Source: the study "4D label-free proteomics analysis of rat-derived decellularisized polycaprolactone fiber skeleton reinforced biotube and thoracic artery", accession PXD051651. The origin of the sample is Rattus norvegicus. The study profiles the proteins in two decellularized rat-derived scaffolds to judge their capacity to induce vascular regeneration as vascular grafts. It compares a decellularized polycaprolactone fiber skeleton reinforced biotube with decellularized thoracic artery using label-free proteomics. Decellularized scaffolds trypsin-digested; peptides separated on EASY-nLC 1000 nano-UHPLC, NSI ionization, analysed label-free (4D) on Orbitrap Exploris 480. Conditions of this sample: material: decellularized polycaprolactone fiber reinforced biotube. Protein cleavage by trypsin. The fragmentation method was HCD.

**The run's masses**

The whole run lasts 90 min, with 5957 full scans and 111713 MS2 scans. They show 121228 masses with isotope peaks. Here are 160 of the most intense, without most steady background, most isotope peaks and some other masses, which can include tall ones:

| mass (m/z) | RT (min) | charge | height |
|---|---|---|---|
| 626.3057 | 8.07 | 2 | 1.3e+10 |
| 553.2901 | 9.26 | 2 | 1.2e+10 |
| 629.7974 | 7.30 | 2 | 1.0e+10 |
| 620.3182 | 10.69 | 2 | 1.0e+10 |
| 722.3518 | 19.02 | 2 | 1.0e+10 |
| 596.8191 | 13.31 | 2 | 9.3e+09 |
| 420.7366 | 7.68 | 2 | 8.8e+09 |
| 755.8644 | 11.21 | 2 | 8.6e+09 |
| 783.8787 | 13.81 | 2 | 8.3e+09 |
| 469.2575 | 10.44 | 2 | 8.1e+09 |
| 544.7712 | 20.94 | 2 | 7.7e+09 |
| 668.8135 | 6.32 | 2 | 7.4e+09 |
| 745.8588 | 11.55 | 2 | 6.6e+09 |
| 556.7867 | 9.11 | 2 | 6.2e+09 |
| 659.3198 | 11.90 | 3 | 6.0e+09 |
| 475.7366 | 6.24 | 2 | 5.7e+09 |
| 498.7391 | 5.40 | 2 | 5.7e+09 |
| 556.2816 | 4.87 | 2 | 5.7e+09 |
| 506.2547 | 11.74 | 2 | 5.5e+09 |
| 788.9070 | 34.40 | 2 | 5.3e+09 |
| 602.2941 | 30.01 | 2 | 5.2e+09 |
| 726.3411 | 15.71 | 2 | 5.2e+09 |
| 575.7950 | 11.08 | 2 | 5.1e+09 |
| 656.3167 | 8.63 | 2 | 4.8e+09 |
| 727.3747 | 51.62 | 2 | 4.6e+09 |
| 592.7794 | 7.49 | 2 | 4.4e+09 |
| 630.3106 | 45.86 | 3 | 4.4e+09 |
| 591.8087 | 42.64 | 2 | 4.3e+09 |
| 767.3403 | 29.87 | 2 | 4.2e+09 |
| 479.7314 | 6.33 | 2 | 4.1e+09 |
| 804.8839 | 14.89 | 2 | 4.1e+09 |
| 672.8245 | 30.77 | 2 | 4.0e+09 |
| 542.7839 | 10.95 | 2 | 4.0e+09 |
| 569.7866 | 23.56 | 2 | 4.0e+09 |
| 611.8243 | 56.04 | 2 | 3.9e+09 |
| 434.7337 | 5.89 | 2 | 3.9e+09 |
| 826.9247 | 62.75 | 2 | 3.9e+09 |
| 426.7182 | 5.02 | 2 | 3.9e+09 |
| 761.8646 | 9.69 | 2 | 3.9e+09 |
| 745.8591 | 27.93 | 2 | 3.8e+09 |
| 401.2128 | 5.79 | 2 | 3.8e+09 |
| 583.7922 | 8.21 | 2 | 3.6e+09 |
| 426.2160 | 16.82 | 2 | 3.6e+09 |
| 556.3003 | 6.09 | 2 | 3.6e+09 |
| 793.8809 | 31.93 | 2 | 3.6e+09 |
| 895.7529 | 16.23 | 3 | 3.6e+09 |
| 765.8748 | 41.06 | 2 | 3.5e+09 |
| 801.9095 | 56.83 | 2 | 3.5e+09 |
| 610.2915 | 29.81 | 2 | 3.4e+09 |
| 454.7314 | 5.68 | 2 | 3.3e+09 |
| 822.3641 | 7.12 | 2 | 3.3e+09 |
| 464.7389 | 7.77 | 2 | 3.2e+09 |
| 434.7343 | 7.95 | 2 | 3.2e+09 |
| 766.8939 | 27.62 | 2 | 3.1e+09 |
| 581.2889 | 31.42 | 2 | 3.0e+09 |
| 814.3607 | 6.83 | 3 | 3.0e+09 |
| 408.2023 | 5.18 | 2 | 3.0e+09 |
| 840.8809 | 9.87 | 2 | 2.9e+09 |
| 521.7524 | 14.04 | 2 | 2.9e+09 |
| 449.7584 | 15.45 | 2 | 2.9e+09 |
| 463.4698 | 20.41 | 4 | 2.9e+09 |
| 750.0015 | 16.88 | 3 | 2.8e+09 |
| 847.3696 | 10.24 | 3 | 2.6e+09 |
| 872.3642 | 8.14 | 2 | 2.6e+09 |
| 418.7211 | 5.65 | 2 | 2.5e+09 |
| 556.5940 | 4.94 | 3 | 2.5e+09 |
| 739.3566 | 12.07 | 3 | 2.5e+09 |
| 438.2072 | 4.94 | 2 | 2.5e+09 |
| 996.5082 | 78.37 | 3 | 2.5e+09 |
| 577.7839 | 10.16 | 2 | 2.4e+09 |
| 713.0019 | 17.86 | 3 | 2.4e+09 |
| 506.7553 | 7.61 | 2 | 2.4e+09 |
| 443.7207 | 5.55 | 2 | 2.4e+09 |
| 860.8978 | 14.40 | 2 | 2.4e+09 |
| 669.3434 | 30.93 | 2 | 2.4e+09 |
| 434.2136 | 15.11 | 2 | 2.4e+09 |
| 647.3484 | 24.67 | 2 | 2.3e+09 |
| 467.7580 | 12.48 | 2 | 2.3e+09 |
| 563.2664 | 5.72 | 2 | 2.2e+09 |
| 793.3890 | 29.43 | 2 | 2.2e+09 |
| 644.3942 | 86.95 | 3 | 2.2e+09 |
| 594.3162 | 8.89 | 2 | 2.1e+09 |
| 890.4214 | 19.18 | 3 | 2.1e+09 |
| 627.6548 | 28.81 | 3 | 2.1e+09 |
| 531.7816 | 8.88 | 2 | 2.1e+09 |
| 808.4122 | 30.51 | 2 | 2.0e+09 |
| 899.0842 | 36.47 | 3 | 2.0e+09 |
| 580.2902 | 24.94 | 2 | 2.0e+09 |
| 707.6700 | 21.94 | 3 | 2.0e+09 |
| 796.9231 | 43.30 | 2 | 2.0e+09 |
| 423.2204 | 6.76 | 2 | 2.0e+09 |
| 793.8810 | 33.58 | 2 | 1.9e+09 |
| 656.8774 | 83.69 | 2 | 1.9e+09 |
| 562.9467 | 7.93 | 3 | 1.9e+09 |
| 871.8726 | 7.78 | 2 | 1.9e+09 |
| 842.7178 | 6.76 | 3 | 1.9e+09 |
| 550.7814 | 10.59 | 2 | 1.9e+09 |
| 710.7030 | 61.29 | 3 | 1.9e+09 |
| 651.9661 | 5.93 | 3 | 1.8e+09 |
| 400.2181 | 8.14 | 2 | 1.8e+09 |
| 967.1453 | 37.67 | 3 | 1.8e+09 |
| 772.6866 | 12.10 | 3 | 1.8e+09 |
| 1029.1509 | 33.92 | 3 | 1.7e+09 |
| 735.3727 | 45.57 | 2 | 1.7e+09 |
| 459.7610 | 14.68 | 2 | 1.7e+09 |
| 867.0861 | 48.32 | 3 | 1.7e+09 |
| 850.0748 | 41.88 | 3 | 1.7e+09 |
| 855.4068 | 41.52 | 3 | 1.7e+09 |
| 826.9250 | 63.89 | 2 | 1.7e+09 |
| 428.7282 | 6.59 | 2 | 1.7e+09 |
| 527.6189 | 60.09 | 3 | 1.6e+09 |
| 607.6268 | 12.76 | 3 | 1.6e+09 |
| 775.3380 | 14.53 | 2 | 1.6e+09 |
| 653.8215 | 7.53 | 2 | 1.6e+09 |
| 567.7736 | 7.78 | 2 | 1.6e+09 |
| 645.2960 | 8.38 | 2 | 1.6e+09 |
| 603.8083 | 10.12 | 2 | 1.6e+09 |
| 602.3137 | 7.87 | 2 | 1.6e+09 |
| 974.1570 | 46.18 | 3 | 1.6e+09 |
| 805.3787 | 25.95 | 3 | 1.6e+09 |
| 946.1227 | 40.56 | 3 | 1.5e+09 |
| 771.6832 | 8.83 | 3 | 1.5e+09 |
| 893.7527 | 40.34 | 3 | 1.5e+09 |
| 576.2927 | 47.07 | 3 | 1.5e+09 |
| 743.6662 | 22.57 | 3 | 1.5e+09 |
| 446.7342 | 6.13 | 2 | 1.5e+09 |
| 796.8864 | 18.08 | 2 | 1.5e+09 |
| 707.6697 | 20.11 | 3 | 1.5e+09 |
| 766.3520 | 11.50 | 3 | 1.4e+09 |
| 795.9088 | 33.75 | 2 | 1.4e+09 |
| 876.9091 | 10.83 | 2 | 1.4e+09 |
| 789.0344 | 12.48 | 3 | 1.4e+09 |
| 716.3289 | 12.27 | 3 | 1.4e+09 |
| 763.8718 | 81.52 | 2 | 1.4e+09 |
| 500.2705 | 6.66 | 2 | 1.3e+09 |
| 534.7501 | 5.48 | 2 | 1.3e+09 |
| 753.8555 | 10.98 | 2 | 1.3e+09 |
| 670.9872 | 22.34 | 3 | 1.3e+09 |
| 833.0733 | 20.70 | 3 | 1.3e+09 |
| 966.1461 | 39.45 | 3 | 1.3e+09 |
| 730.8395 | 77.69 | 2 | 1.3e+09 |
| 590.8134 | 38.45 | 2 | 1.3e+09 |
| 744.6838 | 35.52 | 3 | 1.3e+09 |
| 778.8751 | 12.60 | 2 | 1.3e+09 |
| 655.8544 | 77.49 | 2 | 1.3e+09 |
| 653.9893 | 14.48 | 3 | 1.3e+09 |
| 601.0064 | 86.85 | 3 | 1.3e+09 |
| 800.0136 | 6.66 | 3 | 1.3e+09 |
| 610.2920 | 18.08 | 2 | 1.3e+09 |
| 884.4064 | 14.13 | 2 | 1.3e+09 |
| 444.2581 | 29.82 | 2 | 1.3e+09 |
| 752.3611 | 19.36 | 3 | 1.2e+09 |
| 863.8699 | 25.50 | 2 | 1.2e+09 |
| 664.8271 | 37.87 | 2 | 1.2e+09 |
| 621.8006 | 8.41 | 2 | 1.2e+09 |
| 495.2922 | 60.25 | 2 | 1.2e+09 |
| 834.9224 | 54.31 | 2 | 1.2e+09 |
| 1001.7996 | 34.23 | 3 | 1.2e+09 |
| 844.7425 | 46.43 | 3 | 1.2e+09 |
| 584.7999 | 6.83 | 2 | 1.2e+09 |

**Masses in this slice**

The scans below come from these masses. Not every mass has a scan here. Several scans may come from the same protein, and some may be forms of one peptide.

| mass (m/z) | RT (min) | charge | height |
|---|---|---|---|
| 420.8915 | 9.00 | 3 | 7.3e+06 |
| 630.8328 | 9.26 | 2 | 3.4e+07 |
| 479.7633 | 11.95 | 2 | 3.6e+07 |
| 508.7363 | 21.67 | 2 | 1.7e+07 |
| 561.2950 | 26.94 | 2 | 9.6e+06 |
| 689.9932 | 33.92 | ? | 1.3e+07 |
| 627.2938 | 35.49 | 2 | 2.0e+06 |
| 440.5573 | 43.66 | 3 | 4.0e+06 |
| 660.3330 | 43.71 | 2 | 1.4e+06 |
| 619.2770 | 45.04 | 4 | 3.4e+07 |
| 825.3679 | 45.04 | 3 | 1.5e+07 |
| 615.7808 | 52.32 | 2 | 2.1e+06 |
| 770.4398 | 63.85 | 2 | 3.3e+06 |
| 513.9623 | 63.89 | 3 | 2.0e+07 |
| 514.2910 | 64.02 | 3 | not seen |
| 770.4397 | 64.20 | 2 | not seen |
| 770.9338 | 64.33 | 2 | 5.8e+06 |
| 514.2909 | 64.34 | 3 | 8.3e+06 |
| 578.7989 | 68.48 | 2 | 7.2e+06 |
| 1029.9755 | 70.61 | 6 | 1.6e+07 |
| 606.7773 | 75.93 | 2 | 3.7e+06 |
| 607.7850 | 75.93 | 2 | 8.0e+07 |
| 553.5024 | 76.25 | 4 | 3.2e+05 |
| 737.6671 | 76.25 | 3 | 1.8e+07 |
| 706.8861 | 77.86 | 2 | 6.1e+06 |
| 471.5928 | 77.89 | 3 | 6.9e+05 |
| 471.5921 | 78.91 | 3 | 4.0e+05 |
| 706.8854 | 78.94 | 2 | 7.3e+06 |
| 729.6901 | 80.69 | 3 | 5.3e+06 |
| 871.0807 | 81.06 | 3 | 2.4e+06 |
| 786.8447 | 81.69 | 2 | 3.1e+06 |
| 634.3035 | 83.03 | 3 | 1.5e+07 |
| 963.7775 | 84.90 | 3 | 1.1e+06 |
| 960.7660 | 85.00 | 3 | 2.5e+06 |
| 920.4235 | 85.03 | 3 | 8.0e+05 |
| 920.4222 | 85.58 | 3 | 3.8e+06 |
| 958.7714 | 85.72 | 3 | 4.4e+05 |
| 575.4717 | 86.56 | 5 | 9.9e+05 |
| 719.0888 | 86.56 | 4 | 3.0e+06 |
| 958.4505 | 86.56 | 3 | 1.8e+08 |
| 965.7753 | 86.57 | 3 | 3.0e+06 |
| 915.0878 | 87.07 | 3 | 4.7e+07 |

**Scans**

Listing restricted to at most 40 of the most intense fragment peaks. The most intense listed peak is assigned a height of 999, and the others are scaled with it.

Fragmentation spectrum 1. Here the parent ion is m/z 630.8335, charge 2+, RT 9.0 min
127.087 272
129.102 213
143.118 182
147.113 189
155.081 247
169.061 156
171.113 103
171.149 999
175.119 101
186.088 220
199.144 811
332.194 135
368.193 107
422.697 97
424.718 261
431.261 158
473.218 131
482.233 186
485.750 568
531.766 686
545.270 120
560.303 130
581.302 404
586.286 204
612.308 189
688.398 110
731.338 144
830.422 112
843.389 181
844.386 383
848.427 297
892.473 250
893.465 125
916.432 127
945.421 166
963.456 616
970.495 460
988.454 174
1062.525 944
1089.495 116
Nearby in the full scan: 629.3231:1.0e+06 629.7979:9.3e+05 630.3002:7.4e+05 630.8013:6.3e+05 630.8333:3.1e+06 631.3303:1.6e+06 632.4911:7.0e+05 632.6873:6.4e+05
Peak annotations:
y1-H2O	129.10
y1	147.11
a2	171.15
int GQ	186.09
b2	199.14
y3	332.19
y7(2+)	424.72
y4	431.26
y8(2+)	482.23
y9(2+)	531.77
y5	560.30
y10(2+)	581.30
y6	688.40
y7	848.43
y8	963.46
y9	1062.53
Proposed sequence: VVVDC(+57.02)KEVGQK
Probability correct: 0.99

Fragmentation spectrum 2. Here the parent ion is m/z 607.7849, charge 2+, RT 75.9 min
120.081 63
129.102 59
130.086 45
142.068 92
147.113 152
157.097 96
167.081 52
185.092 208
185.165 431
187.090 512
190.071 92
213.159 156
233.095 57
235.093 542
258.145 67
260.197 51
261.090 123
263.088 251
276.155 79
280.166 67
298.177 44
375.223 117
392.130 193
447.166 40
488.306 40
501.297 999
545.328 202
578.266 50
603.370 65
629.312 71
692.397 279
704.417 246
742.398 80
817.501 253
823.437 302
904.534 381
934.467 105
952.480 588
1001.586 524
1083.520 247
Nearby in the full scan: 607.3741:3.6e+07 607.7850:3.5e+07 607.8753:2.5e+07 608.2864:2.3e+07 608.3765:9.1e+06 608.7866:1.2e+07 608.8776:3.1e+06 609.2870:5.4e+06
Peak annotations:
immonium F	120.08
y1-H2O	129.10
y1-NH3	130.09
y1	147.11
int LV-CO	185.17
int LV	213.16
int ME-CO	233.10
a2	235.09
y2-H2O	258.15
int ME	261.09
b2	263.09
y2	276.16
y3	375.22
b3	392.13
y4	488.31
y5	545.33
y6	692.40
y7	823.44
y8-H2O	934.47
y8	952.48
y9	1083.52
Proposed sequence: MMEMFGLVEK
Probability correct: 0.99

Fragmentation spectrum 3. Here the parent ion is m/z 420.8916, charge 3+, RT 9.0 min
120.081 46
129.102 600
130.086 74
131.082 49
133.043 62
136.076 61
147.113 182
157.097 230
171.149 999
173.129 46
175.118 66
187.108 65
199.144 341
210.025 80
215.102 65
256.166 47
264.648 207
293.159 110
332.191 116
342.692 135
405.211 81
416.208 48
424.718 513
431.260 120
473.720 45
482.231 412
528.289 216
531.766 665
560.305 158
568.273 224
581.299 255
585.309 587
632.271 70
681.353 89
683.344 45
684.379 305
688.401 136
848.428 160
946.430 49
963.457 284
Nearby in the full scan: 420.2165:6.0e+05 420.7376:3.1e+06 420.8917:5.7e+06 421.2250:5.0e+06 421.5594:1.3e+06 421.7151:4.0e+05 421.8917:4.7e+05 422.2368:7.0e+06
The same neutral mass as scan 1, at another charge and at about the same time. Shared peaks include scan 1's y5, y6, y7, y7(2+), y8, y8(2+), y9(2+) and y10(2+).
Peak annotations:
y1-H2O	129.10
y1-NH3	130.09
immonium C(cam)	133.04
y1	147.11
a2	171.15
int VD-CO	187.11
b2	199.14
int VD	215.10
y3	332.19
y7-NH3(2+)	416.21
y7(2+)	424.72
y4	431.26
y8-NH3(2+)	473.72
y8(2+)	482.23
y9(2+)	531.77
y5	560.31
y10(2+)	581.30
y6	688.40
y7	848.43
y8-NH3	946.43
y8	963.46
Proposed sequence: VVVDC(+57.02)KEVGQK
Probability correct: 0.99
Likely co-fragmented peptide: GVVGPQGAR, 2+, precursor 420.74. Ions: b2 157.10, y1 175.12, b3 256.17, y5 528.29, y6 585.31, y7 684.38

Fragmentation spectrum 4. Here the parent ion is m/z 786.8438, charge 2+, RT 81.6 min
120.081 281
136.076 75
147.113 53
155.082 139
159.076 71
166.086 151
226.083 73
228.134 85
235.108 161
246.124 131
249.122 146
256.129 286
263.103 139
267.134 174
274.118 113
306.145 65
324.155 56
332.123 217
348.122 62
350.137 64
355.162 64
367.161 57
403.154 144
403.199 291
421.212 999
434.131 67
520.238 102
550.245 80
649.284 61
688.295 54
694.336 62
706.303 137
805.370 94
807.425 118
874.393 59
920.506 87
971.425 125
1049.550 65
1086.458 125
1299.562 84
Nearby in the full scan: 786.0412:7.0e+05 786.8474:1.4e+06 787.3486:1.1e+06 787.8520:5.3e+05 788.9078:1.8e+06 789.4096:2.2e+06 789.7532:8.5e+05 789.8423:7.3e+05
Peak annotations:
immonium F	120.08
int PG	155.08
int SA	159.08
y1	166.09
a2	235.11
y2-H2O	249.12
int PGT	256.13
b2	263.10
y2	267.13
y3-H2O	306.15
y3	324.16
b3-H2O	332.12
int SME	348.12
b3	350.14
b4-H2O	403.15
y4-H2O	403.20
y4	421.21
b5	520.24
y5	550.25
b6	649.28
b7-H2O	688.30
b7	706.30
b8	805.37
b9-H2O	874.39
Proposed sequence: DFSAVEGVSMEPGTF
Probability correct: 0.99

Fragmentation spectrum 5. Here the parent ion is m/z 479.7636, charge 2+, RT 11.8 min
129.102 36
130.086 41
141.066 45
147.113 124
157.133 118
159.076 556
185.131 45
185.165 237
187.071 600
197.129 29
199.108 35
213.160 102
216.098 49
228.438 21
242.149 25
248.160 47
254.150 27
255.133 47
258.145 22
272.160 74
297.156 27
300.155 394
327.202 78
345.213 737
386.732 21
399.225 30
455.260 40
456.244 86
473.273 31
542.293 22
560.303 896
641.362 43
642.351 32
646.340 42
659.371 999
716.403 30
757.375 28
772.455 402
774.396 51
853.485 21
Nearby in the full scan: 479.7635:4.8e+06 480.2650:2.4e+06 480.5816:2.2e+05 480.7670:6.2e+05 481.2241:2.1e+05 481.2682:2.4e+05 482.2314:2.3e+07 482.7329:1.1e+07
Peak annotations:
y1-H2O	129.10
y1-NH3	130.09
y1	147.11
a2	159.08
int LV-CO	185.17
b2	187.07
int PT	199.11
int LV	213.16
int SQ	216.10
y2	248.16
a3	272.16
b3	300.16
y3-H2O	327.20
y3	345.21
y7(2+)	386.73
b4	399.23
y4-H2O	455.26
y4-NH3	456.24
y4	473.27
y5-H2O	542.29
y5	560.30
y6-H2O	641.36
y6-NH3	642.35
y6	659.37
y7	772.46
Proposed sequence: DALVSQPTK
Probability correct: 0.99

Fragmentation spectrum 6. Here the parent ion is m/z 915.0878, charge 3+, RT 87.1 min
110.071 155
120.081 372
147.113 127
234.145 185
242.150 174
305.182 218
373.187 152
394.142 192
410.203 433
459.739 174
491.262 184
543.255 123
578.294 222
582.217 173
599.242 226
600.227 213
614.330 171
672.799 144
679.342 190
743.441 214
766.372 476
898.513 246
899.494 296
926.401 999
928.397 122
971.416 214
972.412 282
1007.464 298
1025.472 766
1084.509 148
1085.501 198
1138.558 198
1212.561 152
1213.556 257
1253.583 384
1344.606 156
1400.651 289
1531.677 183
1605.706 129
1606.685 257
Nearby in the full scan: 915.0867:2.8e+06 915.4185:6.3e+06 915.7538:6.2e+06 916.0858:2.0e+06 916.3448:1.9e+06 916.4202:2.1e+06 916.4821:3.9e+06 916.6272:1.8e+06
Peak annotations:
immonium F	120.08
y1	147.11
y2	234.15
int QL	242.15
y3	305.18
int PFQ	373.19
int MFD	394.14
y4	491.26
y5	578.29
b7-NH3	582.22
b7	599.24
int PFQLQ	614.33
y6	679.34
y7	766.37
y8	926.40
b10	971.42
y9-H2O	1007.46
y9	1025.47
b11	1084.51
y10	1138.56
b12	1212.56
y11	1253.58
y12	1400.65
b15	1605.71
Proposed sequence: GPN(+0.98)GNSAPFQLQMFDIVC(+57.02)STSWASK
Probability correct: 0.70
Also possible: GPNGN(+0.98)SAPFQLQMFDIVC(+57.02)STSWASK (prob. 0.20)

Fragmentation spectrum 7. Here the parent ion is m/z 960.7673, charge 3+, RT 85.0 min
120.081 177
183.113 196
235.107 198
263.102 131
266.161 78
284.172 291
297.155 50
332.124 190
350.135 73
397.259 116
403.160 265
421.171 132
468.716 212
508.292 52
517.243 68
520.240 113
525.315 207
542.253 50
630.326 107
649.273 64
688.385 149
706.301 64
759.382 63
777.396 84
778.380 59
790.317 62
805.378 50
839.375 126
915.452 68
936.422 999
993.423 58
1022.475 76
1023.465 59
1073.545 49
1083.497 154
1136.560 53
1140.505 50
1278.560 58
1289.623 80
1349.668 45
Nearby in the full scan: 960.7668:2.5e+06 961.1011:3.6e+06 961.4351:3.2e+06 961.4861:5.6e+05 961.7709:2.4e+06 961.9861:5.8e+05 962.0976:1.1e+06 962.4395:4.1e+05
Against scan 4, this peptide measures about 1307.61 Da heavier. The peaks in common include scan 4's b2, b3, b5, b6, b7 and b8.
Peak annotations:
immonium F	120.08
a2	235.11
b2	263.10
y2-H2O	266.16
y2	284.17
b3-H2O	332.12
b3	350.14
y3	397.26
b4-H2O	403.16
b4	421.17
y7(2+)	468.72
y4-NH3	508.29
b5	520.24
y4	525.32
y8(2+)	542.25
b6	649.27
y5	688.39
b7	706.30
int PC(+47.98)YQIH	790.32
b8	805.38
y6	839.38
y7	936.42
b10	1023.47
y8	1083.50
Proposed sequence: DFSAVEGVSMEP(+15.99)GTFNLFPC(+47.98)YQIHK
Probability correct: 0.80
Also possible: DFSAVEGVSM(+15.99)EPGTFNLFPC(+47.98)YQIHK (prob. 0.10)

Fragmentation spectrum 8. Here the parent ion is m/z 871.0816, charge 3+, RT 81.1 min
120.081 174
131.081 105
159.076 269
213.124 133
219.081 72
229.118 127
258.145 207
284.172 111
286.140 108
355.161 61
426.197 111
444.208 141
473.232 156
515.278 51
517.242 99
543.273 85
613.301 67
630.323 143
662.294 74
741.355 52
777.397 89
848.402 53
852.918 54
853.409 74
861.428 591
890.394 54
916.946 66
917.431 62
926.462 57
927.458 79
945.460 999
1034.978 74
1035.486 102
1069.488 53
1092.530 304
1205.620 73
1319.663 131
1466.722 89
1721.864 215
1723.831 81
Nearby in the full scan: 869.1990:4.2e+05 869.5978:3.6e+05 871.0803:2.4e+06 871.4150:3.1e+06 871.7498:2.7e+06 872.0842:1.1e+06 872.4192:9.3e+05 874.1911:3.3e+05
Peak annotations:
immonium F	120.08
a2	131.08
b2	159.08
int SM	219.08
int VE	229.12
b3	258.15
y2	284.17
int VEG	286.14
b5-H2O	426.20
b5	444.21
y7(2+)	473.23
int PGTFN	517.24
b6	543.27
int PGTFNL	630.32
int PC(+57.02)YQI	662.29
y6	848.40
y14-NH3(2+)	852.92
y14(2+)	861.43
b9	890.39
y15-H2O(2+)	916.95
y15-NH3(2+)	917.43
y7	945.46
y17(2+)	1034.98
y17(2+) iso1	1035.49
y8	1092.53
y9	1205.62
y10	1319.66
y11	1466.72
y14	1721.86
Proposed sequence: SAVEGVSMEPGTFNLFPC(+57.02)YQIHK
Probability correct: 0.99

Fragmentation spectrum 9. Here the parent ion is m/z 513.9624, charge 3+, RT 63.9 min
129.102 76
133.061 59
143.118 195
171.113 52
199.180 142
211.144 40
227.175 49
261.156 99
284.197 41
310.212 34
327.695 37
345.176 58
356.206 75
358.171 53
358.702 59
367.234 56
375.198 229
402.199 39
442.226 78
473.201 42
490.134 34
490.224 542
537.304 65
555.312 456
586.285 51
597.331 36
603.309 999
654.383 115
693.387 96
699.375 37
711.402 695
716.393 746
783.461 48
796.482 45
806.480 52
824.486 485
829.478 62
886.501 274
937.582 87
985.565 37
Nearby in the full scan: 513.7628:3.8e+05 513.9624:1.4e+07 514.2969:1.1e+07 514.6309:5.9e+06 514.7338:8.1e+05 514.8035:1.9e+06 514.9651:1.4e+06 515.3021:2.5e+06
Peak annotations:
y1-H2O	129.10
int GI-CO	143.12
int GI	171.11
int II-CO	199.18
int PL	211.14
int II	227.18
y3	261.16
int GII	284.20
int PLV	310.21
b6(2+)	327.70
b3	345.18
b7(2+)	356.21
y4-NH3	358.17
y7(2+)	358.70
int PLVG	367.23
y4	375.20
b4	442.23
y5-NH3	473.20
y5	490.22
b5-H2O	537.30
b5	555.31
y6-NH3	586.29
y6	603.31
b6	654.38
b7-H2O	693.39
b7	711.40
y7	716.39
b8-H2O	806.48
b8	824.49
y8	829.48
y9	886.50
y10	985.57
Proposed sequence: KSEPLVGIILDNGGK
Probability correct: 0.99

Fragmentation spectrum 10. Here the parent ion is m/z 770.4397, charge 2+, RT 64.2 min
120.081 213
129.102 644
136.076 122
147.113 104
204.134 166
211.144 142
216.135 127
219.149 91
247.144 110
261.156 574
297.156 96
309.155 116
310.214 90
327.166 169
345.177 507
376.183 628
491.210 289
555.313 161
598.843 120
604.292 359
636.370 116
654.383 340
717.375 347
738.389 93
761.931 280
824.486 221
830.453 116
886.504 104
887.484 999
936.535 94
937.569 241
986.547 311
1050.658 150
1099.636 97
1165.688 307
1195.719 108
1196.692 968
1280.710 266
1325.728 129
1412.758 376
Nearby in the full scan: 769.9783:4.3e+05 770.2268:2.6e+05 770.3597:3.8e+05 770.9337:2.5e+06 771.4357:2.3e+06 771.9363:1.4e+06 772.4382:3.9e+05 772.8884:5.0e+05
The same neutral mass as scan 9, in a different charge state and at about the same time. Shared peaks include scan 9's b3, b5, b6, b8, y3 and y9.
Peak annotations:
y1-H2O	129.10
y1	147.11
y2	204.13
b2	216.14
y3	261.16
int PLV	310.21
b3-H2O	327.17
b3	345.18
b5	555.31
b6-H2O	636.37
b6	654.38
precursor-NH3(2+)	761.93
b8	824.49
y9	886.50
b9	937.57
b10	1050.66
b11	1165.69
Proposed sequence: KSEPLVGIILDNGGK
Probability correct: 0.99

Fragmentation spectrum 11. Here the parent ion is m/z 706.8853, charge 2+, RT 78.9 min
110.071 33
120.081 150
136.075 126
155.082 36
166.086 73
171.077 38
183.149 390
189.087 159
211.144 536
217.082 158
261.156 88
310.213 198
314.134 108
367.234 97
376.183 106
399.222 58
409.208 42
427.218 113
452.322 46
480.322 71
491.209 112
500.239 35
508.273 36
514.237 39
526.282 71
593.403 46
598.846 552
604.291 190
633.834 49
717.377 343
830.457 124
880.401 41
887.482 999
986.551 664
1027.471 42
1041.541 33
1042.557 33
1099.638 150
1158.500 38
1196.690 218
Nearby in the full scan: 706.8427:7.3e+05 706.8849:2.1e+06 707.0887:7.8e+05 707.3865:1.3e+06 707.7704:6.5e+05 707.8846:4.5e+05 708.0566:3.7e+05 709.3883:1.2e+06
Peak annotations:
int PL-CO	183.15
a2	189.09
int PL	211.14
b2	217.08
y3	261.16
int PLV	310.21
b3	314.13
int PLVG	367.23
y4	376.18
a4	399.22
b4-H2O	409.21
b4	427.22
y5	491.21
b5-H2O	508.27
b5	526.28
int PLVGII	593.40
y12(2+)	598.85
y6	604.29
y7	717.38
y8	830.46
y9	887.48
y10	986.55
y11	1099.64
y12	1196.69
Proposed sequence: SEPLVGIILDN(+0.98)GGK
Probability correct: 0.99

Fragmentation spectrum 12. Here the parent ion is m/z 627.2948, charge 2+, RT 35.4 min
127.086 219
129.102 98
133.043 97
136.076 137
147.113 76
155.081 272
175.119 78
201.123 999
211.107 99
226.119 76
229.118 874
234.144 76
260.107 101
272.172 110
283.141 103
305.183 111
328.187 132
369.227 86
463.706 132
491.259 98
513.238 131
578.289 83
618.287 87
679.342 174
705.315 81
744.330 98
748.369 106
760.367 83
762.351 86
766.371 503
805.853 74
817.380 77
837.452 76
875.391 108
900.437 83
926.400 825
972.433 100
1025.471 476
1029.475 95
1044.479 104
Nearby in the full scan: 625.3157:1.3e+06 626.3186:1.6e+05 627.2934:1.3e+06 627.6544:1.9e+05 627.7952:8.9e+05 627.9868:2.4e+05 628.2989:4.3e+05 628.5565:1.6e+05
Peak annotations:
y1-H2O	129.10
immonium C(cam)	133.04
y1	147.11
a2	201.12
b2-H2O	211.11
b2	229.12
y2	234.14
int VC(+57.02)	260.11
y3	305.18
b3	328.19
y8(2+)	463.71
y4	491.26
y9(2+)	513.24
y5	578.29
precursor-H2O(2+)	618.29
y6	679.34
y7-H2O	748.37
y7	766.37
y8	926.40
y9	1025.47
Proposed sequence: DIVC(+57.02)STSWASK
Probability correct: 0.99

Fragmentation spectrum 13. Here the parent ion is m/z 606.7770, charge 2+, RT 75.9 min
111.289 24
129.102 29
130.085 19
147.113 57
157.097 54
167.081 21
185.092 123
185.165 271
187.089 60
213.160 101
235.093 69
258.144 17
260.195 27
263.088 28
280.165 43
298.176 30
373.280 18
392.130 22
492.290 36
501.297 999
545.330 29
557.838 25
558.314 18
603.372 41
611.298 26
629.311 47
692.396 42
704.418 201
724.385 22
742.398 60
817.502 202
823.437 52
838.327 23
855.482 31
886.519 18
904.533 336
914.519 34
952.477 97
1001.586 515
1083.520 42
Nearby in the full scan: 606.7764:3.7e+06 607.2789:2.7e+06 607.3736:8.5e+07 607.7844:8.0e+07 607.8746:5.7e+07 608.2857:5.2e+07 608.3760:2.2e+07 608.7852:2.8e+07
Peak annotations: none
Proposed sequence: no confident match

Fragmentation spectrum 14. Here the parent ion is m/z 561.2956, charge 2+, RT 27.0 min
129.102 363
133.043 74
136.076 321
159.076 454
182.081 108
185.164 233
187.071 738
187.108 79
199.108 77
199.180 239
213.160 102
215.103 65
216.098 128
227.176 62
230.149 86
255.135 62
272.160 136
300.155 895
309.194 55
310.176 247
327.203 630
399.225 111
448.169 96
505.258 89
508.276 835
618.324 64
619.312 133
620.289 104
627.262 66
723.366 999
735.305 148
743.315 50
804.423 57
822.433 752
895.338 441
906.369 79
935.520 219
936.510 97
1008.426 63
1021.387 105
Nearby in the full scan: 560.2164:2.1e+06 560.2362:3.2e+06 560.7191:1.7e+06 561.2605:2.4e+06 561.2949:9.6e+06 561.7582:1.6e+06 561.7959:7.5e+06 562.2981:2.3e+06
Relative to scan 5, this peptide measures about 163.06 Da heavier. The peaks in common include that scan's b2, b3 and b4. Shifted by that mass: that scan's y1 to 310.18 (y2 here), y3 to 508.28 (y4 here), y5 to 723.37 (y6 here), y6 to 822.43 (y7 here), y7 to 935.52 (y8 here).
Peak annotations:
immonium Y	136.08
a2	159.08
y1	182.08
int LV-CO	185.16
b2	187.07
int VS	187.11
int PT	199.11
int LV	213.16
int SQ	216.10
int TK	230.15
a3	272.16
b3	300.16
int PTK-H2O	309.19
y2	310.18
int PTK	327.20
b4	399.23
y4	508.28
y5-H2O	618.32
y5-NH3	619.31
y6	723.37
y7-H2O	804.42
y7	822.43
y8	935.52
Proposed sequence: DALVSQPTKY
Probability correct: 0.99

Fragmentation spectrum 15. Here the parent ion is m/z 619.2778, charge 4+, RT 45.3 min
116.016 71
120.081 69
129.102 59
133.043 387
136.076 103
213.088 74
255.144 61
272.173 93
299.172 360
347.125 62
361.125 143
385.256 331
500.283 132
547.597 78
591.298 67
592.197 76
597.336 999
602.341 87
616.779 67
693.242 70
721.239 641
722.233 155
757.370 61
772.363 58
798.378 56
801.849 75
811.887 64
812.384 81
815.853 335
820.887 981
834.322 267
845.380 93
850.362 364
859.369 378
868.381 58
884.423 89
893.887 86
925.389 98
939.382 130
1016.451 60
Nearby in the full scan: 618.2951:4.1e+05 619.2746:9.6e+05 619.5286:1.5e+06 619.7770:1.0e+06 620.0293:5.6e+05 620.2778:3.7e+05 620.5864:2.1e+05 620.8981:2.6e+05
Peak annotations:
immonium C(cam)	133.04
int PD	213.09
y2-NH3	255.14
y2	272.17
y5(2+)	299.17
b5(2+)	361.13
y3	385.26
y4	500.28
y14(3+)	547.60
b4	592.20
y5	597.34
a5	693.24
b5	721.24
y6	757.37
y13(2+)	772.36
y14-H2O(2+)	811.89
y14-NH3(2+)	812.38
b13(2+)	815.85
y14(2+)	820.89
b6	834.32
b14-H2O(2+)	850.36
b14(2+)	859.37
b15(2+)	939.38
Proposed sequence: DRC(+57.02)C(+57.02)ELPGLRDEESC(+57.02)PDLPR
Probability correct: 0.99

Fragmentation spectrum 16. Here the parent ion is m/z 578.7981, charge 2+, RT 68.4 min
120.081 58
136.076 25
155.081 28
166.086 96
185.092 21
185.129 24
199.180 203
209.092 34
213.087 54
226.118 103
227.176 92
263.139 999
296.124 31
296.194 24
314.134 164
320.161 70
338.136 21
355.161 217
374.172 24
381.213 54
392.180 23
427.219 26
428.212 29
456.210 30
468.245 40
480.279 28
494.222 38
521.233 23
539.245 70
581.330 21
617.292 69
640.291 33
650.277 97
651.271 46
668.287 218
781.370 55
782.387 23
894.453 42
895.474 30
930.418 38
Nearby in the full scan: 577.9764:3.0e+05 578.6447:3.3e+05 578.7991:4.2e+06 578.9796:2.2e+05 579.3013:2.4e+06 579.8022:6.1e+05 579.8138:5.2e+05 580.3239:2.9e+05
Peak annotations:
immonium F	120.08
y1	166.09
int PD-CO	185.09
a2	199.18
int PD	213.09
int PQ	226.12
b2	227.18
y2	263.14
int PDT-H2O	296.12
int PDT	314.13
int PQE	355.16
y3-H2O	374.17
y3	392.18
int LPDT	427.22
int TPQE	456.21
int PDTPQ	539.25
y5	617.29
int PDTPQE	668.29
b8	894.45
y8	930.42
Proposed sequence: ILPDTPQEPF
Probability correct: 0.99

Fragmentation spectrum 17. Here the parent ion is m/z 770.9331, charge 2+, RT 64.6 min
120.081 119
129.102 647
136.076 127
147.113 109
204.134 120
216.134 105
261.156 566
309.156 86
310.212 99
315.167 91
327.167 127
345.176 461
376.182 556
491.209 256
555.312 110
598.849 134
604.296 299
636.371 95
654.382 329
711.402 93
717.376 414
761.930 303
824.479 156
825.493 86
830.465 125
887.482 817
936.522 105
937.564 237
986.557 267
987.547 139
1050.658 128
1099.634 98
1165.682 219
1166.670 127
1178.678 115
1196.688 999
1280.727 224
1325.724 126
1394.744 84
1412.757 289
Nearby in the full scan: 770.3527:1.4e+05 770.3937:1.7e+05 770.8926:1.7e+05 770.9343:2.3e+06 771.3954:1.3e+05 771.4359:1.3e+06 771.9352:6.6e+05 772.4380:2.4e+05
Against scan 9, this peptide measures about 0.99 Da heavier. The peaks in common include scan 9's b3, b5, b6, b7, b8 and y3. Moved by the same mass: that scan's y4 to 376.18, y5 to 491.21, y6 to 604.30, y7 to 717.38, y8 to 830.47.
Peak annotations:
y1-H2O	129.10
y1	147.11
y2	204.13
b2	216.13
y3	261.16
int PLV	310.21
b3-H2O	327.17
b3	345.18
y4	376.18
y5	491.21
b5	555.31
y12(2+)	598.85
y6	604.30
b6-H2O	636.37
b6	654.38
b7	711.40
y7	717.38
precursor-H2O(2+)	761.93
b8	824.48
y8	830.47
y9	887.48
b9	937.56
y10	986.56
b10	1050.66
y11	1099.63
b11	1165.68
y12-H2O	1178.68
y12	1196.69
y13	1325.72
b14	1394.74
y14	1412.76
Proposed sequence: KSEPLVGIILDN(+0.98)GGK
Probability correct: 0.99

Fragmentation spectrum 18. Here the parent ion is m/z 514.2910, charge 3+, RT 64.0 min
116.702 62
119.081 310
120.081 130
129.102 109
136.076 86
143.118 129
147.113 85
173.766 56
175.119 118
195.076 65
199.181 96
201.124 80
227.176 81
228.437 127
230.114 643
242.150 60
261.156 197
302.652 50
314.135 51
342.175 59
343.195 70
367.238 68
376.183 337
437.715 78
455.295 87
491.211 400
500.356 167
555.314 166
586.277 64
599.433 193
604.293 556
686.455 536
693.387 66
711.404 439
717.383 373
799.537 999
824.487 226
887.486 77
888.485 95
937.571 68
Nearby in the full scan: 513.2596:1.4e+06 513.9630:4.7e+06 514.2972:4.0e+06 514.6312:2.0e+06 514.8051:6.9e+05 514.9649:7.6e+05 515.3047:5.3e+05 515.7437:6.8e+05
Same neutral mass as scan 17, in a different charge state. Shared peaks include that scan's b9, y1, y3, y4, y5, y6, y7 and y9.
Peak annotations:
y1-H2O	129.10
y1	147.11
int II-CO	199.18
int II	227.18
y3	261.16
y6(2+)	302.65
int SEP	314.14
y4	376.18
y5	491.21
b5	555.31
y6-H2O	586.28
y6	604.29
b7-H2O	693.39
b7	711.40
y7	717.38
b8	824.49
y9	887.49
b9	937.57
Proposed sequence: KSEPLVGIILDN(+0.98)GGK
Probability correct: 0.99

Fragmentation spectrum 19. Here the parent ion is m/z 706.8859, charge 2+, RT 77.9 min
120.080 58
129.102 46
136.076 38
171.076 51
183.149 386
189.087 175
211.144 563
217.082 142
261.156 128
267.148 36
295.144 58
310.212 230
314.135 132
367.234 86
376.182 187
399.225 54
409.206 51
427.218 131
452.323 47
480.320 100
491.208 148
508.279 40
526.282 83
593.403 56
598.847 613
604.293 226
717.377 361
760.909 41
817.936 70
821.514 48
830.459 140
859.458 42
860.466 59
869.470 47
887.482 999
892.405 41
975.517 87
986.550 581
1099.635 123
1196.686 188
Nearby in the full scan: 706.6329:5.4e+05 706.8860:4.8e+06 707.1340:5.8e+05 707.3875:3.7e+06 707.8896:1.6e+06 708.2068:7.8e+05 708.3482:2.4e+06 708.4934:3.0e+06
Same precursor as scan 11. Shared peaks include that scan's y6, y7, y8, y9, y10, y11, y12 and y12(2+).
Peak annotations:
y1-H2O	129.10
int PL-CO	183.15
a2	189.09
int PL	211.14
b2	217.08
y3	261.16
int PLV	310.21
b3	314.14
int PLVG	367.23
y4	376.18
a4	399.23
b4-H2O	409.21
b4	427.22
int PLVGI	480.32
y5	491.21
b5-H2O	508.28
b5	526.28
int PLVGII	593.40
y12(2+)	598.85
y6	604.29
y7	717.38
y8	830.46
y9-H2O	869.47
y9	887.48
y10	986.55
y11	1099.64
y12	1196.69
Proposed sequence: SEPLVGIILDN(+0.98)GGK
Probability correct: 0.99

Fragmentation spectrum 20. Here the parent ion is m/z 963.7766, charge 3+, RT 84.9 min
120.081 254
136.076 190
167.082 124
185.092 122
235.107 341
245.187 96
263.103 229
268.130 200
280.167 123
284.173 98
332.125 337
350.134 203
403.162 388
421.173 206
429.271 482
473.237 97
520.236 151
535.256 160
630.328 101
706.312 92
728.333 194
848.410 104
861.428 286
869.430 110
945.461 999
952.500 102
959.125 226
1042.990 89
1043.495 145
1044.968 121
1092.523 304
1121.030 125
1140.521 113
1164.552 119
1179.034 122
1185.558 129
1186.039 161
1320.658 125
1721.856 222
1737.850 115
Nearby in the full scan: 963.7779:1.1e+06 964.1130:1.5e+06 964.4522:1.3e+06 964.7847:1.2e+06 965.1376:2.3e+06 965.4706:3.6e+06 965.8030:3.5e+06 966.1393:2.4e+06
Against scan 8, the neutral mass is about 278.09 Da heavier. Shared peaks include scan 8's y2, y6, y7, y7(2+), y8, y14 and y14(2+).
Peak annotations:
immonium F	120.08
immonium Y	136.08
a2	235.11
b2	263.10
y2	284.17
b3-H2O	332.13
b3	350.13
b4-H2O	403.16
b4	421.17
y7(2+)	473.24
b5	520.24
int PGTFNL	630.33
b7	706.31
y6	848.41
y14(2+)	861.43
y7	945.46
y17(2+)	1042.99
y17(2+) iso1	1043.50
y8	1092.52
y19(2+)	1121.03
y20(2+)	1185.56
y14	1721.86
Proposed sequence: DFSAVEGVSM(+15.99)EPGTFNLFPC(+57.02)YQIHK
Probability correct: 0.99

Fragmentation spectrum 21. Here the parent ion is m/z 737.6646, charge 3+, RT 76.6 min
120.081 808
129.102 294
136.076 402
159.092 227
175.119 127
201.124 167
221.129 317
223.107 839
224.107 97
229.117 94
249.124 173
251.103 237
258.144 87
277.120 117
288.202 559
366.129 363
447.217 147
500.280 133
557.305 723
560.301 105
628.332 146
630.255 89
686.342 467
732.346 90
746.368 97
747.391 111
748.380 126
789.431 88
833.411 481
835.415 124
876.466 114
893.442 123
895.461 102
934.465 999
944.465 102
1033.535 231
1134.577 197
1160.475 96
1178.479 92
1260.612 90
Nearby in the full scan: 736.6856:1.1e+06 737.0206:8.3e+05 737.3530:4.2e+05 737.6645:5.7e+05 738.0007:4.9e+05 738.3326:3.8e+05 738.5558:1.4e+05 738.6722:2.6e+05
Peak annotations:
immonium F	120.08
immonium Y	136.08
y1	175.12
int TV	201.12
int TF-CO	221.13
a2	223.11
int DI	229.12
int TF	249.12
b2	251.10
int FE	277.12
y2	288.20
b3	366.13
y4	500.28
y5	557.31
y6	686.34
y7	833.41
y8	934.47
y9	1033.54
y10	1134.58
b10	1178.48
Proposed sequence: SYDYTGDFQTVTFEGPDIR
Probability correct: 0.99

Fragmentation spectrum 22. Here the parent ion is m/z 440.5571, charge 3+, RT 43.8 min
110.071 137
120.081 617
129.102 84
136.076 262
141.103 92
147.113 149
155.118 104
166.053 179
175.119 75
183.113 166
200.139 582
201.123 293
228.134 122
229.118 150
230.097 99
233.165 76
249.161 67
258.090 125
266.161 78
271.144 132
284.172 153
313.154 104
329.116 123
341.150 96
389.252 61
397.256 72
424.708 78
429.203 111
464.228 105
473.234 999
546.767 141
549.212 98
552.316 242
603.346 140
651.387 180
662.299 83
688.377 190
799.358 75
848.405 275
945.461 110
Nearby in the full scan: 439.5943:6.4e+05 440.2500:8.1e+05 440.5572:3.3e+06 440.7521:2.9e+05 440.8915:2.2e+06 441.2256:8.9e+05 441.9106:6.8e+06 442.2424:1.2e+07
Relative to scan 8, this peptide measures about 1291.57 Da lighter. Shared peaks include that scan's y2, y6, y7 and y7(2+).
Peak annotations:
immonium H	110.07
immonium F	120.08
y1-H2O	129.10
immonium Y	136.08
y1	147.11
a2	200.14
b2	228.13
int PC(+57.02)-CO	230.10
int PC(+57.02)	258.09
y2-H2O	266.16
y2	284.17
y3	397.26
y6(2+)	424.71
y7(2+)	473.23
y8(2+)	546.77
int PC(+57.02)YQ	549.21
int PC(+57.02)YQI	662.30
y5	688.38
int PC(+57.02)YQIH	799.36
y6	848.41
y7	945.46
Proposed sequence: NLFPC(+57.02)YQIHK
Probability correct: 0.99

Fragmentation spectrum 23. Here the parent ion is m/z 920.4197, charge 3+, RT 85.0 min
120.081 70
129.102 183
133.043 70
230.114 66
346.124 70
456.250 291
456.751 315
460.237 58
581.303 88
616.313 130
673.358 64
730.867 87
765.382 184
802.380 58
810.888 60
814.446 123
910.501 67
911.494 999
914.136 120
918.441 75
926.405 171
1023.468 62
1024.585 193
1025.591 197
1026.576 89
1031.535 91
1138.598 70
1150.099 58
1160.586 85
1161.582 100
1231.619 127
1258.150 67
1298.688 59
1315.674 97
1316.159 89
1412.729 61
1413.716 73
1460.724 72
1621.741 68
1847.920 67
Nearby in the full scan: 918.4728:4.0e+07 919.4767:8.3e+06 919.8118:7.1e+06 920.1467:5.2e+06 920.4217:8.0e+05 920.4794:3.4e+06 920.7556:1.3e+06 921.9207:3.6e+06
Peak annotations:
immonium F	120.08
y1-H2O	129.10
immonium C(cam)	133.04
y8	926.41
y17-H2O(2+)	1023.47
Proposed sequence: GPN(+0.98)GNSAPFQLQM(+15.99)FDIVC(+57.02)STSWASK
Probability correct: 0.40
Also possible: GPNGN(+0.98)SAPFQLQM(+15.99)FDIVC(+57.02)STSWASK (prob. 0.10)

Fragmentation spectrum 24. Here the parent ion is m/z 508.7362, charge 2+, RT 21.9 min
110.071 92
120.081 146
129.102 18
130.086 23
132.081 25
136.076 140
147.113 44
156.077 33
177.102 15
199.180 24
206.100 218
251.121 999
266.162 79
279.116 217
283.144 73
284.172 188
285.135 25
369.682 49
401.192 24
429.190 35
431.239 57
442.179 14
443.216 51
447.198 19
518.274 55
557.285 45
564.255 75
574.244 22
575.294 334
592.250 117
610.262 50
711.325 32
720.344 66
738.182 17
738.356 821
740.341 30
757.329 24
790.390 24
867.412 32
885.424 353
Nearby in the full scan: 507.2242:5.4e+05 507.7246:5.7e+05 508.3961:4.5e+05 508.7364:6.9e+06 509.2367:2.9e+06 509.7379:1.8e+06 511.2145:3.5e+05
Peak annotations:
immonium H	110.07
immonium F	120.08
y1-H2O	129.10
y1-NH3	130.09
immonium Y	136.08
y1	147.11
a2	251.12
y2-H2O	266.16
b2	279.12
y2	284.17
int FH	285.14
y6(2+)	369.68
int GSFH	429.19
y3	431.24
b3	442.18
y7(2+)	443.22
y4	518.27
y5-H2O	557.29
y5	575.29
y6-H2O	720.34
y6	738.36
y7-H2O	867.41
y7	885.42
Proposed sequence: MFYGSFHK
Probability correct: 0.99

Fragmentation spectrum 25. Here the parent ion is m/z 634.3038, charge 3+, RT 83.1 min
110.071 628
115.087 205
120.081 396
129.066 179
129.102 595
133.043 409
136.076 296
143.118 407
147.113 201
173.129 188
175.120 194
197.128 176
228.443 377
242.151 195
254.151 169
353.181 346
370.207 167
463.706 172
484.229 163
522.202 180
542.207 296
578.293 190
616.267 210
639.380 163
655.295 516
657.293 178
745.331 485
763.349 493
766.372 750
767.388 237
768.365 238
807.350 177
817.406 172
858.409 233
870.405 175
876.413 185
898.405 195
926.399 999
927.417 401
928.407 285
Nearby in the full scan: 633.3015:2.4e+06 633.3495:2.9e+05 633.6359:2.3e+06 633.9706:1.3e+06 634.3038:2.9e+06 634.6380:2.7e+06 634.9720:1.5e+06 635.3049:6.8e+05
Against scan 12, this peptide measures about 647.31 Da heavier. Recurring here: that scan's y1, y5, y7, y8 and y8(2+). Moved by the same mass: that scan's b2 to 876.41 (b7 here).
Peak annotations:
immonium F	120.08
y1-H2O	129.10
immonium C(cam)	133.04
y1	147.11
b2	242.15
b3-NH3	353.18
b3	370.21
y8(2+)	463.71
b4-NH3	484.23
int QMFD	522.20
y5	578.29
b6-H2O	745.33
b6	763.35
y7	766.37
b7-H2O	858.41
b7	876.41
y8	926.40
Proposed sequence: QLQMFDIVC(+57.02)STSWASK
Probability correct: 0.99

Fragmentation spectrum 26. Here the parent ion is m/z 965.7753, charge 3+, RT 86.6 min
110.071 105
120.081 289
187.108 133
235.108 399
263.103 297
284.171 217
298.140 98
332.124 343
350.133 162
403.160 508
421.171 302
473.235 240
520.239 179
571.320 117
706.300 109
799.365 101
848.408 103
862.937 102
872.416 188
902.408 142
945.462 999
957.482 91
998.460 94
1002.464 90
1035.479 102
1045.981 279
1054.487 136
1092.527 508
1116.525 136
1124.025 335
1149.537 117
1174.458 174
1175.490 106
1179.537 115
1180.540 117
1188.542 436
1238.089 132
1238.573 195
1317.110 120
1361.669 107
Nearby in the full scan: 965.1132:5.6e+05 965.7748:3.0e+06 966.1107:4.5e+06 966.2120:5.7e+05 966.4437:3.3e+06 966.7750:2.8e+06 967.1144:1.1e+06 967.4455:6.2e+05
Relative to scan 20, the neutral mass is about 6.00 Da heavier. Recurring here: scan 20's b4, b5, b7, y2, y6, y7, y7(2+) and y8. Shifted by that mass, divided by the ion's charge: that scan's y17(2+) to 1045.98, y19(2+) to 1124.03, y20(2+) to 1188.54.
Peak annotations:
immonium H	110.07
immonium F	120.08
int VS	187.11
a2	235.11
b2	263.10
y2	284.17
b3-H2O	332.12
b3	350.13
b4-H2O	403.16
b4	421.17
y7(2+)	473.24
b5	520.24
b7	706.30
y6	848.41
y7	945.46
y16(2+)	1002.46
y17(2+)	1045.98
y8	1092.53
y19(2+)	1124.03
b11	1174.46
y20-H2O(2+)	1179.54
y20(2+)	1188.54
y21(2+)	1238.09
y23(2+)	1317.11
Proposed sequence: DFSAVEGVSMEPGTFNLFPC(+57.02)YQIHK plus a sodium ion in place of a proton (+21.982 Da), site not determined
Probability correct: 0.90

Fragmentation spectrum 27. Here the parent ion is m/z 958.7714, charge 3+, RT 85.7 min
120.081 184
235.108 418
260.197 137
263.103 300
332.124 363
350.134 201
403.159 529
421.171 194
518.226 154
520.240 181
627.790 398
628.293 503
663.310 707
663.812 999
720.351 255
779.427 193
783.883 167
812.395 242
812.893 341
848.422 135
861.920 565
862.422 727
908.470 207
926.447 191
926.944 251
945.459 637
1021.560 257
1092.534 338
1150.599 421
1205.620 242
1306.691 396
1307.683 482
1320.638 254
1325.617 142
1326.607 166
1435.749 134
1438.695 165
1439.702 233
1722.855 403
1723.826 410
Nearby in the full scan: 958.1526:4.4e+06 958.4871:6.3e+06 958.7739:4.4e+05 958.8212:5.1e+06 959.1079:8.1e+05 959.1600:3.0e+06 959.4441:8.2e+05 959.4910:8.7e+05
Compared with scan 20, the neutral mass is about 15.02 Da lighter. Shared peaks include scan 20's b2, b3, b4, b5, y6, y7 and y8.
Peak annotations:
immonium F	120.08
a2	235.11
b2	263.10
b3-H2O	332.12
b3	350.13
b4-H2O	403.16
b4	421.17
int PGTFN(+0.98)	518.23
b5	520.24
y6	848.42
y14(2+)	861.92
y14(2+) iso1	862.42
y15(2+)	926.45
y15(2+) iso1	926.94
y7	945.46
y8	1092.53
y9	1205.62
y10	1320.64
y14	1722.86
Proposed sequence: DFSAVEGVSMEPGTFN(+0.98)LFPC(+57.02)YQIHK
Probability correct: 0.90

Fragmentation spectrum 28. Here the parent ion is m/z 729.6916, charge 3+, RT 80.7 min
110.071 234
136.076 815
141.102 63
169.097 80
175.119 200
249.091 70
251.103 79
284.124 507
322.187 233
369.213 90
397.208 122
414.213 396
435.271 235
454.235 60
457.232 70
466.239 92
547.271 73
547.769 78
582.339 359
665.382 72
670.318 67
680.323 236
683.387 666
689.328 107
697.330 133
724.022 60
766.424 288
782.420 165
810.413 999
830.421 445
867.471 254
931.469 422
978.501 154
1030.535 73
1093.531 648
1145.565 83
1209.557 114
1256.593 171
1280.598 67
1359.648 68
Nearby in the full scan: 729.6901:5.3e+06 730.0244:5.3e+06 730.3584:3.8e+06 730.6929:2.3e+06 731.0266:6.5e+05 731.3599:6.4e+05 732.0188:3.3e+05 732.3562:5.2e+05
Peak annotations:
immonium H	110.07
immonium Y	136.08
int PA-CO	141.10
int PA	169.10
y1	175.12
int TM(+15.99)	249.09
int PEG	284.12
y2	322.19
int PEGL	397.21
b3	414.21
y3	435.27
b8(2+)	454.24
y7-H2O(2+)	457.23
y7(2+)	466.24
b10(2+)	547.27
y8(2+)	547.77
y4	582.34
y5-H2O	665.38
b12-H2O(2+)	670.32
y11-H2O(2+)	680.32
y5	683.39
y11(2+)	689.33
b6	697.33
precursor-NH3(3+)	724.02
y6-CH4SO	766.42
a7	782.42
b7	810.41
y6	830.42
y7-CH4SO	867.47
y7	931.47
b9	978.50
y8-CH4SO	1030.54
b10	1093.53
y9-CH4SO	1145.57
y9	1209.56
b11	1256.59
y10	1280.60
y11-H2O	1359.65
Proposed sequence: YLHPEGLPADYTM(+15.99)TFLFR
Probability correct: 0.99

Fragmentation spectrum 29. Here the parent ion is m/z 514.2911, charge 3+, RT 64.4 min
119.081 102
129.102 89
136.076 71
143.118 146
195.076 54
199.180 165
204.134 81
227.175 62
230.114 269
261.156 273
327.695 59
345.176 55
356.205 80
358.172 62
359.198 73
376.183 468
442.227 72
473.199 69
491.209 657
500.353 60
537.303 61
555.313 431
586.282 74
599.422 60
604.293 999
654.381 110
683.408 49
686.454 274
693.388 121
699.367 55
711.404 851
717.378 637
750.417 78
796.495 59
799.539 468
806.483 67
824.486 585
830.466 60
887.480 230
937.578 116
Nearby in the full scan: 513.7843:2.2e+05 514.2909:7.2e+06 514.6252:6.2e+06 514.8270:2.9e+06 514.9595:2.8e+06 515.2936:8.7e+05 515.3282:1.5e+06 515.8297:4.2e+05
The same neutral mass as scan 17, in a different charge state and at about the same time. The peaks in common include that scan's y2, y3, y4, y5, y6, y7, y8 and y9.
Peak annotations:
y1-H2O	129.10
int II-CO	199.18
y2	204.13
int II	227.18
y3	261.16
b6(2+)	327.70
b3	345.18
b7(2+)	356.21
y4-H2O	358.17
y4	376.18
b4	442.23
y5-H2O	473.20
y5	491.21
b5-H2O	537.30
b5	555.31
y6-H2O	586.28
y6	604.29
b6	654.38
a7	683.41
b7-H2O	693.39
y7-H2O	699.37
b7	711.40
y7	717.38
a8	796.50
b8-H2O	806.48
b8	824.49
y8	830.47
y9	887.48
b9	937.58
Proposed sequence: KSEPLVGIILDN(+0.98)GGK
Probability correct: 0.99

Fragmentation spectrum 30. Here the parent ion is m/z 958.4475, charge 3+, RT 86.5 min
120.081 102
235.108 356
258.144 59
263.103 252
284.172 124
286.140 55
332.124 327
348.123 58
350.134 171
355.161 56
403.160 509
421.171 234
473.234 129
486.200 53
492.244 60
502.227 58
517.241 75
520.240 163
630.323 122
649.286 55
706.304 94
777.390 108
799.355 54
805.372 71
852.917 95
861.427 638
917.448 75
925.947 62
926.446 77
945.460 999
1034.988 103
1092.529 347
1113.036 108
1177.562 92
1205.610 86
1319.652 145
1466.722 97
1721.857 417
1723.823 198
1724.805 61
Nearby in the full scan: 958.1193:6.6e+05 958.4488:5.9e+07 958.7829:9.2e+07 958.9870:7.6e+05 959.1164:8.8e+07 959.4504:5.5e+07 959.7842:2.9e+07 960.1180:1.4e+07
Compared with scan 27, this peptide measures about 0.97 Da lighter. The peaks in common include that scan's b2, b3, b4, b5, y7, y8 and y9. Shifted by that mass, divided by the ion's charge: that scan's y10 to 1319.65, y14 to 1721.86, y14(2+) to 861.43, y15(2+) to 925.95.
Peak annotations:
immonium F	120.08
a2	235.11
int SAV	258.14
b2	263.10
y2	284.17
int VEG	286.14
b3-H2O	332.12
int SME	348.12
b3	350.13
b4-H2O	403.16
b4	421.17
y7(2+)	473.23
a5	492.24
b5-H2O	502.23
int PGTFN	517.24
b5	520.24
int PGTFNL	630.32
b6	649.29
b7	706.30
int PC(+57.02)YQIH	799.36
b8	805.37
y14-NH3(2+)	852.92
y14(2+)	861.43
y15(2+)	925.95
y15(2+) iso1	926.45
y7	945.46
y17(2+)	1034.99
y8	1092.53
y19(2+)	1113.04
y9	1205.61
y10	1319.65
y11	1466.72
y14	1721.86
Proposed sequence: DFSAVEGVSMEPGTFNLFPC(+57.02)YQIHK
Probability correct: 0.99

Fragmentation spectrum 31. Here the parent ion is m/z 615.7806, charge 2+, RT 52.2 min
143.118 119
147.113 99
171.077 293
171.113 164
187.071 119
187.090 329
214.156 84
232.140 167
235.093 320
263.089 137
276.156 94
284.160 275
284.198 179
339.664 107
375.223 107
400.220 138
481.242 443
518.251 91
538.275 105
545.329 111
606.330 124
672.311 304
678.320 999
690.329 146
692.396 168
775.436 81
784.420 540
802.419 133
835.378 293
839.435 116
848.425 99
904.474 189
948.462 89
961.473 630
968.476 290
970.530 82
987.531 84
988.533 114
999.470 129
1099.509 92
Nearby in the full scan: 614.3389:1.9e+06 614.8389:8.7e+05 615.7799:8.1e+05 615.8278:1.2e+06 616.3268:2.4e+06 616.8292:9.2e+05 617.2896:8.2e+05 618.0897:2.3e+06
Against scan 2, this peptide measures about 15.99 Da heavier. Shared peaks include scan 2's b2, y1, y2, y3, y5 and y6. Moved by the same mass: scan 2's y7 to 839.44, y8 to 968.48, y9 to 1099.51.
Peak annotations:
y1	147.11
a2	235.09
b2	263.09
y2	276.16
y3	375.22
y5	545.33
y6	692.40
y7-CH4SO	775.44
y7	839.44
y8-CH4SO	904.47
y8	968.48
y9	1099.51
Proposed sequence: MMEM(+15.99)FGLVEK
Probability correct: 0.99

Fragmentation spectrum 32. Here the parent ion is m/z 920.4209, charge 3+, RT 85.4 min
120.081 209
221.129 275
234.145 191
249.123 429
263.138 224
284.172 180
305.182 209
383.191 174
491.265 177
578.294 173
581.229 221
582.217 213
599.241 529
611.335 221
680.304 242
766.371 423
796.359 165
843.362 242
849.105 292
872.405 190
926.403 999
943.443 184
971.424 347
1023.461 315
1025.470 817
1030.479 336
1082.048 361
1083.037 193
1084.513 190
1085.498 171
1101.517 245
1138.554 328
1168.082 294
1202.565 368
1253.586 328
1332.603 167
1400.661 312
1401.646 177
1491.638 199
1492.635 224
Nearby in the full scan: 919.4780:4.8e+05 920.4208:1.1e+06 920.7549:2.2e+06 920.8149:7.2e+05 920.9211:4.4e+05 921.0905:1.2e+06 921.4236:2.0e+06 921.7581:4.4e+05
Against scan 25, this peptide measures about 858.35 Da heavier. The peaks in common include scan 25's y5, y7 and y8.
Peak annotations:
immonium F	120.08
y2	234.15
y3	305.18
y4	491.27
y5	578.29
b7-H2O	581.23
b7-NH3	582.22
b7	599.24
y7	766.37
b9	843.36
y8	926.40
b10	971.42
y9	1025.47
b11	1084.51
y10	1138.55
y11	1253.59
y12	1400.66
Proposed sequence: GPN(+0.98)GNSAPFQLQM(+15.99)FDIVC(+57.02)STSWASK
Probability correct: 0.70
Also possible: GPNGN(+0.98)SAPFQLQM(+15.99)FDIVC(+57.02)STSWASK (prob. 0.20)

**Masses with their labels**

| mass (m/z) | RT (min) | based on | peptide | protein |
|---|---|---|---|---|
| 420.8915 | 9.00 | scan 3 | VVVDC(+57.02)KEVGQK | Col14a1 |
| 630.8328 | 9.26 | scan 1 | VVVDC(+57.02)KEVGQK | Col14a1 |
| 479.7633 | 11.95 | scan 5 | DALVSQPTK | Col14a1 |
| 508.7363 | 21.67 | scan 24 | MFYGSFHK | Col14a1 |
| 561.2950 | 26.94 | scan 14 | DALVSQPTKY | Col14a1 |
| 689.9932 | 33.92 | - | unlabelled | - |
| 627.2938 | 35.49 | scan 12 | DIVC(+57.02)STSWASK | Col14a1 |
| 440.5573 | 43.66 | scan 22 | NLFPC(+57.02)YQIHK | Col14a1 |
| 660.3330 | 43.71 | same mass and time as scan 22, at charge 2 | NLFPC(+57.02)YQIHK | Col14a1 |
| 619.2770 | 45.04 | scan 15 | DRC(+57.02)C(+57.02)ELPGLRDEESC(+57.02)PDLPR | Col14a1 |
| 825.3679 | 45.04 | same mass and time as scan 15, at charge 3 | DRC(+57.02)C(+57.02)ELPGLRDEESC(+57.02)PDLPR | Col14a1 |
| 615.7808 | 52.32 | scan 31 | MMEM(+15.99)FGLVEK | Col14a1 |
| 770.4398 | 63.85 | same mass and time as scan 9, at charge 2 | KSEPLVGIILDNGGK | Col14a1 |
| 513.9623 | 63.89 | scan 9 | KSEPLVGIILDNGGK | Col14a1 |
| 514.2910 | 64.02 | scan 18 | KSEPLVGIILDN(+0.98)GGK | Col14a1 |
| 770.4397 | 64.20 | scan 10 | KSEPLVGIILDNGGK | Col14a1 |
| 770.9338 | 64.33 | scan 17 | KSEPLVGIILDN(+0.98)GGK | Col14a1 |
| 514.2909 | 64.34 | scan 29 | KSEPLVGIILDN(+0.98)GGK | Col14a1 |
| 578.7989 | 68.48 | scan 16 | ILPDTPQEPF | Col14a1 |
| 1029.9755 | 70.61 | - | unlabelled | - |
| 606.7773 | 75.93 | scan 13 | unlabelled | - |
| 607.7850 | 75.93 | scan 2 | MMEMFGLVEK | Col14a1 |
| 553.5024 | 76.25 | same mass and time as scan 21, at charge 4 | SYDYTGDFQTVTFEGPDIR | Col14a1 |
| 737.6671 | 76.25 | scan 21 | SYDYTGDFQTVTFEGPDIR | Col14a1 |
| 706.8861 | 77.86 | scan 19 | SEPLVGIILDN(+0.98)GGK | Col14a1 |
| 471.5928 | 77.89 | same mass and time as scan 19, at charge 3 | SEPLVGIILDN(+0.98)GGK | Col14a1 |
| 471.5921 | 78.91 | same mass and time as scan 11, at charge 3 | SEPLVGIILDN(+0.98)GGK | Col14a1 |
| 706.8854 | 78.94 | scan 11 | SEPLVGIILDN(+0.98)GGK | Col14a1 |
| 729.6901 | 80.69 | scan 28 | YLHPEGLPADYTM(+15.99)TFLFR | Col14a1 |
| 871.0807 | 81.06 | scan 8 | SAVEGVSMEPGTFNLFPC(+57.02)YQIHK | Col14a1 |
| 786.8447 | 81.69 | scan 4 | DFSAVEGVSMEPGTF | Col14a1 |
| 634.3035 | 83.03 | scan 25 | QLQMFDIVC(+57.02)STSWASK | Col14a1 |
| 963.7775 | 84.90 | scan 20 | DFSAVEGVSM(+15.99)EPGTFNLFPC(+57.02)YQIHK | Col14a1 |
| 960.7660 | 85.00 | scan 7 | DFSAVEGVSMEP(+15.99)GTFNLFPC(+47.98)YQIHK (site uncertain) | Col14a1 |
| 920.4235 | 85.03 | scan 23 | GPN(+0.98)GNSAPFQLQM(+15.99)FDIVC(+57.02)STSWASK (only a guess) | Col14a1, if the peptide is right |
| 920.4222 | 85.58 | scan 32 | GPN(+0.98)GNSAPFQLQM(+15.99)FDIVC(+57.02)STSWASK (site uncertain) | Col14a1 |
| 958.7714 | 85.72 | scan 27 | DFSAVEGVSMEPGTFN(+0.98)LFPC(+57.02)YQIHK | Col14a1 |
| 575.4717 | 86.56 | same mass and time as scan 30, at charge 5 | DFSAVEGVSMEPGTFNLFPC(+57.02)YQIHK | Col14a1 |
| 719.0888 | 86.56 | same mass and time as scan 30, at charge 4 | DFSAVEGVSMEPGTFNLFPC(+57.02)YQIHK | Col14a1 |
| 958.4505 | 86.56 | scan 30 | DFSAVEGVSMEPGTFNLFPC(+57.02)YQIHK | Col14a1 |
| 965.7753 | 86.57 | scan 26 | DFSAVEGVSMEPGTFNLFPC(+57.02)YQIHK plus a sodium ion in place of a proton (+21.982 Da), site not determined | Col14a1 |
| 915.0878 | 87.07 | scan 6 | GPN(+0.98)GNSAPFQLQMFDIVC(+57.02)STSWASK (site uncertain) | Col14a1 |

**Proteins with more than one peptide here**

- Scans 1, 2, 3, 4, 5, 6, 7, 8, 9, 10, 11, 12, 14, 15, 16, 17, 18, 19, 20, 21, 22, 24, 25, 26, 27, 28, 29, 30, 31 and 32: 18 peptides of Collagen alpha-1(XIV) chain (Col14a1, A6HRH1). These scans cover residues 1230-1301, 1310-1324, 1330-1348, 1350-1357, 1369-1379 and 1403-1447 of its 1794 residues. Scan 23 may belong here too.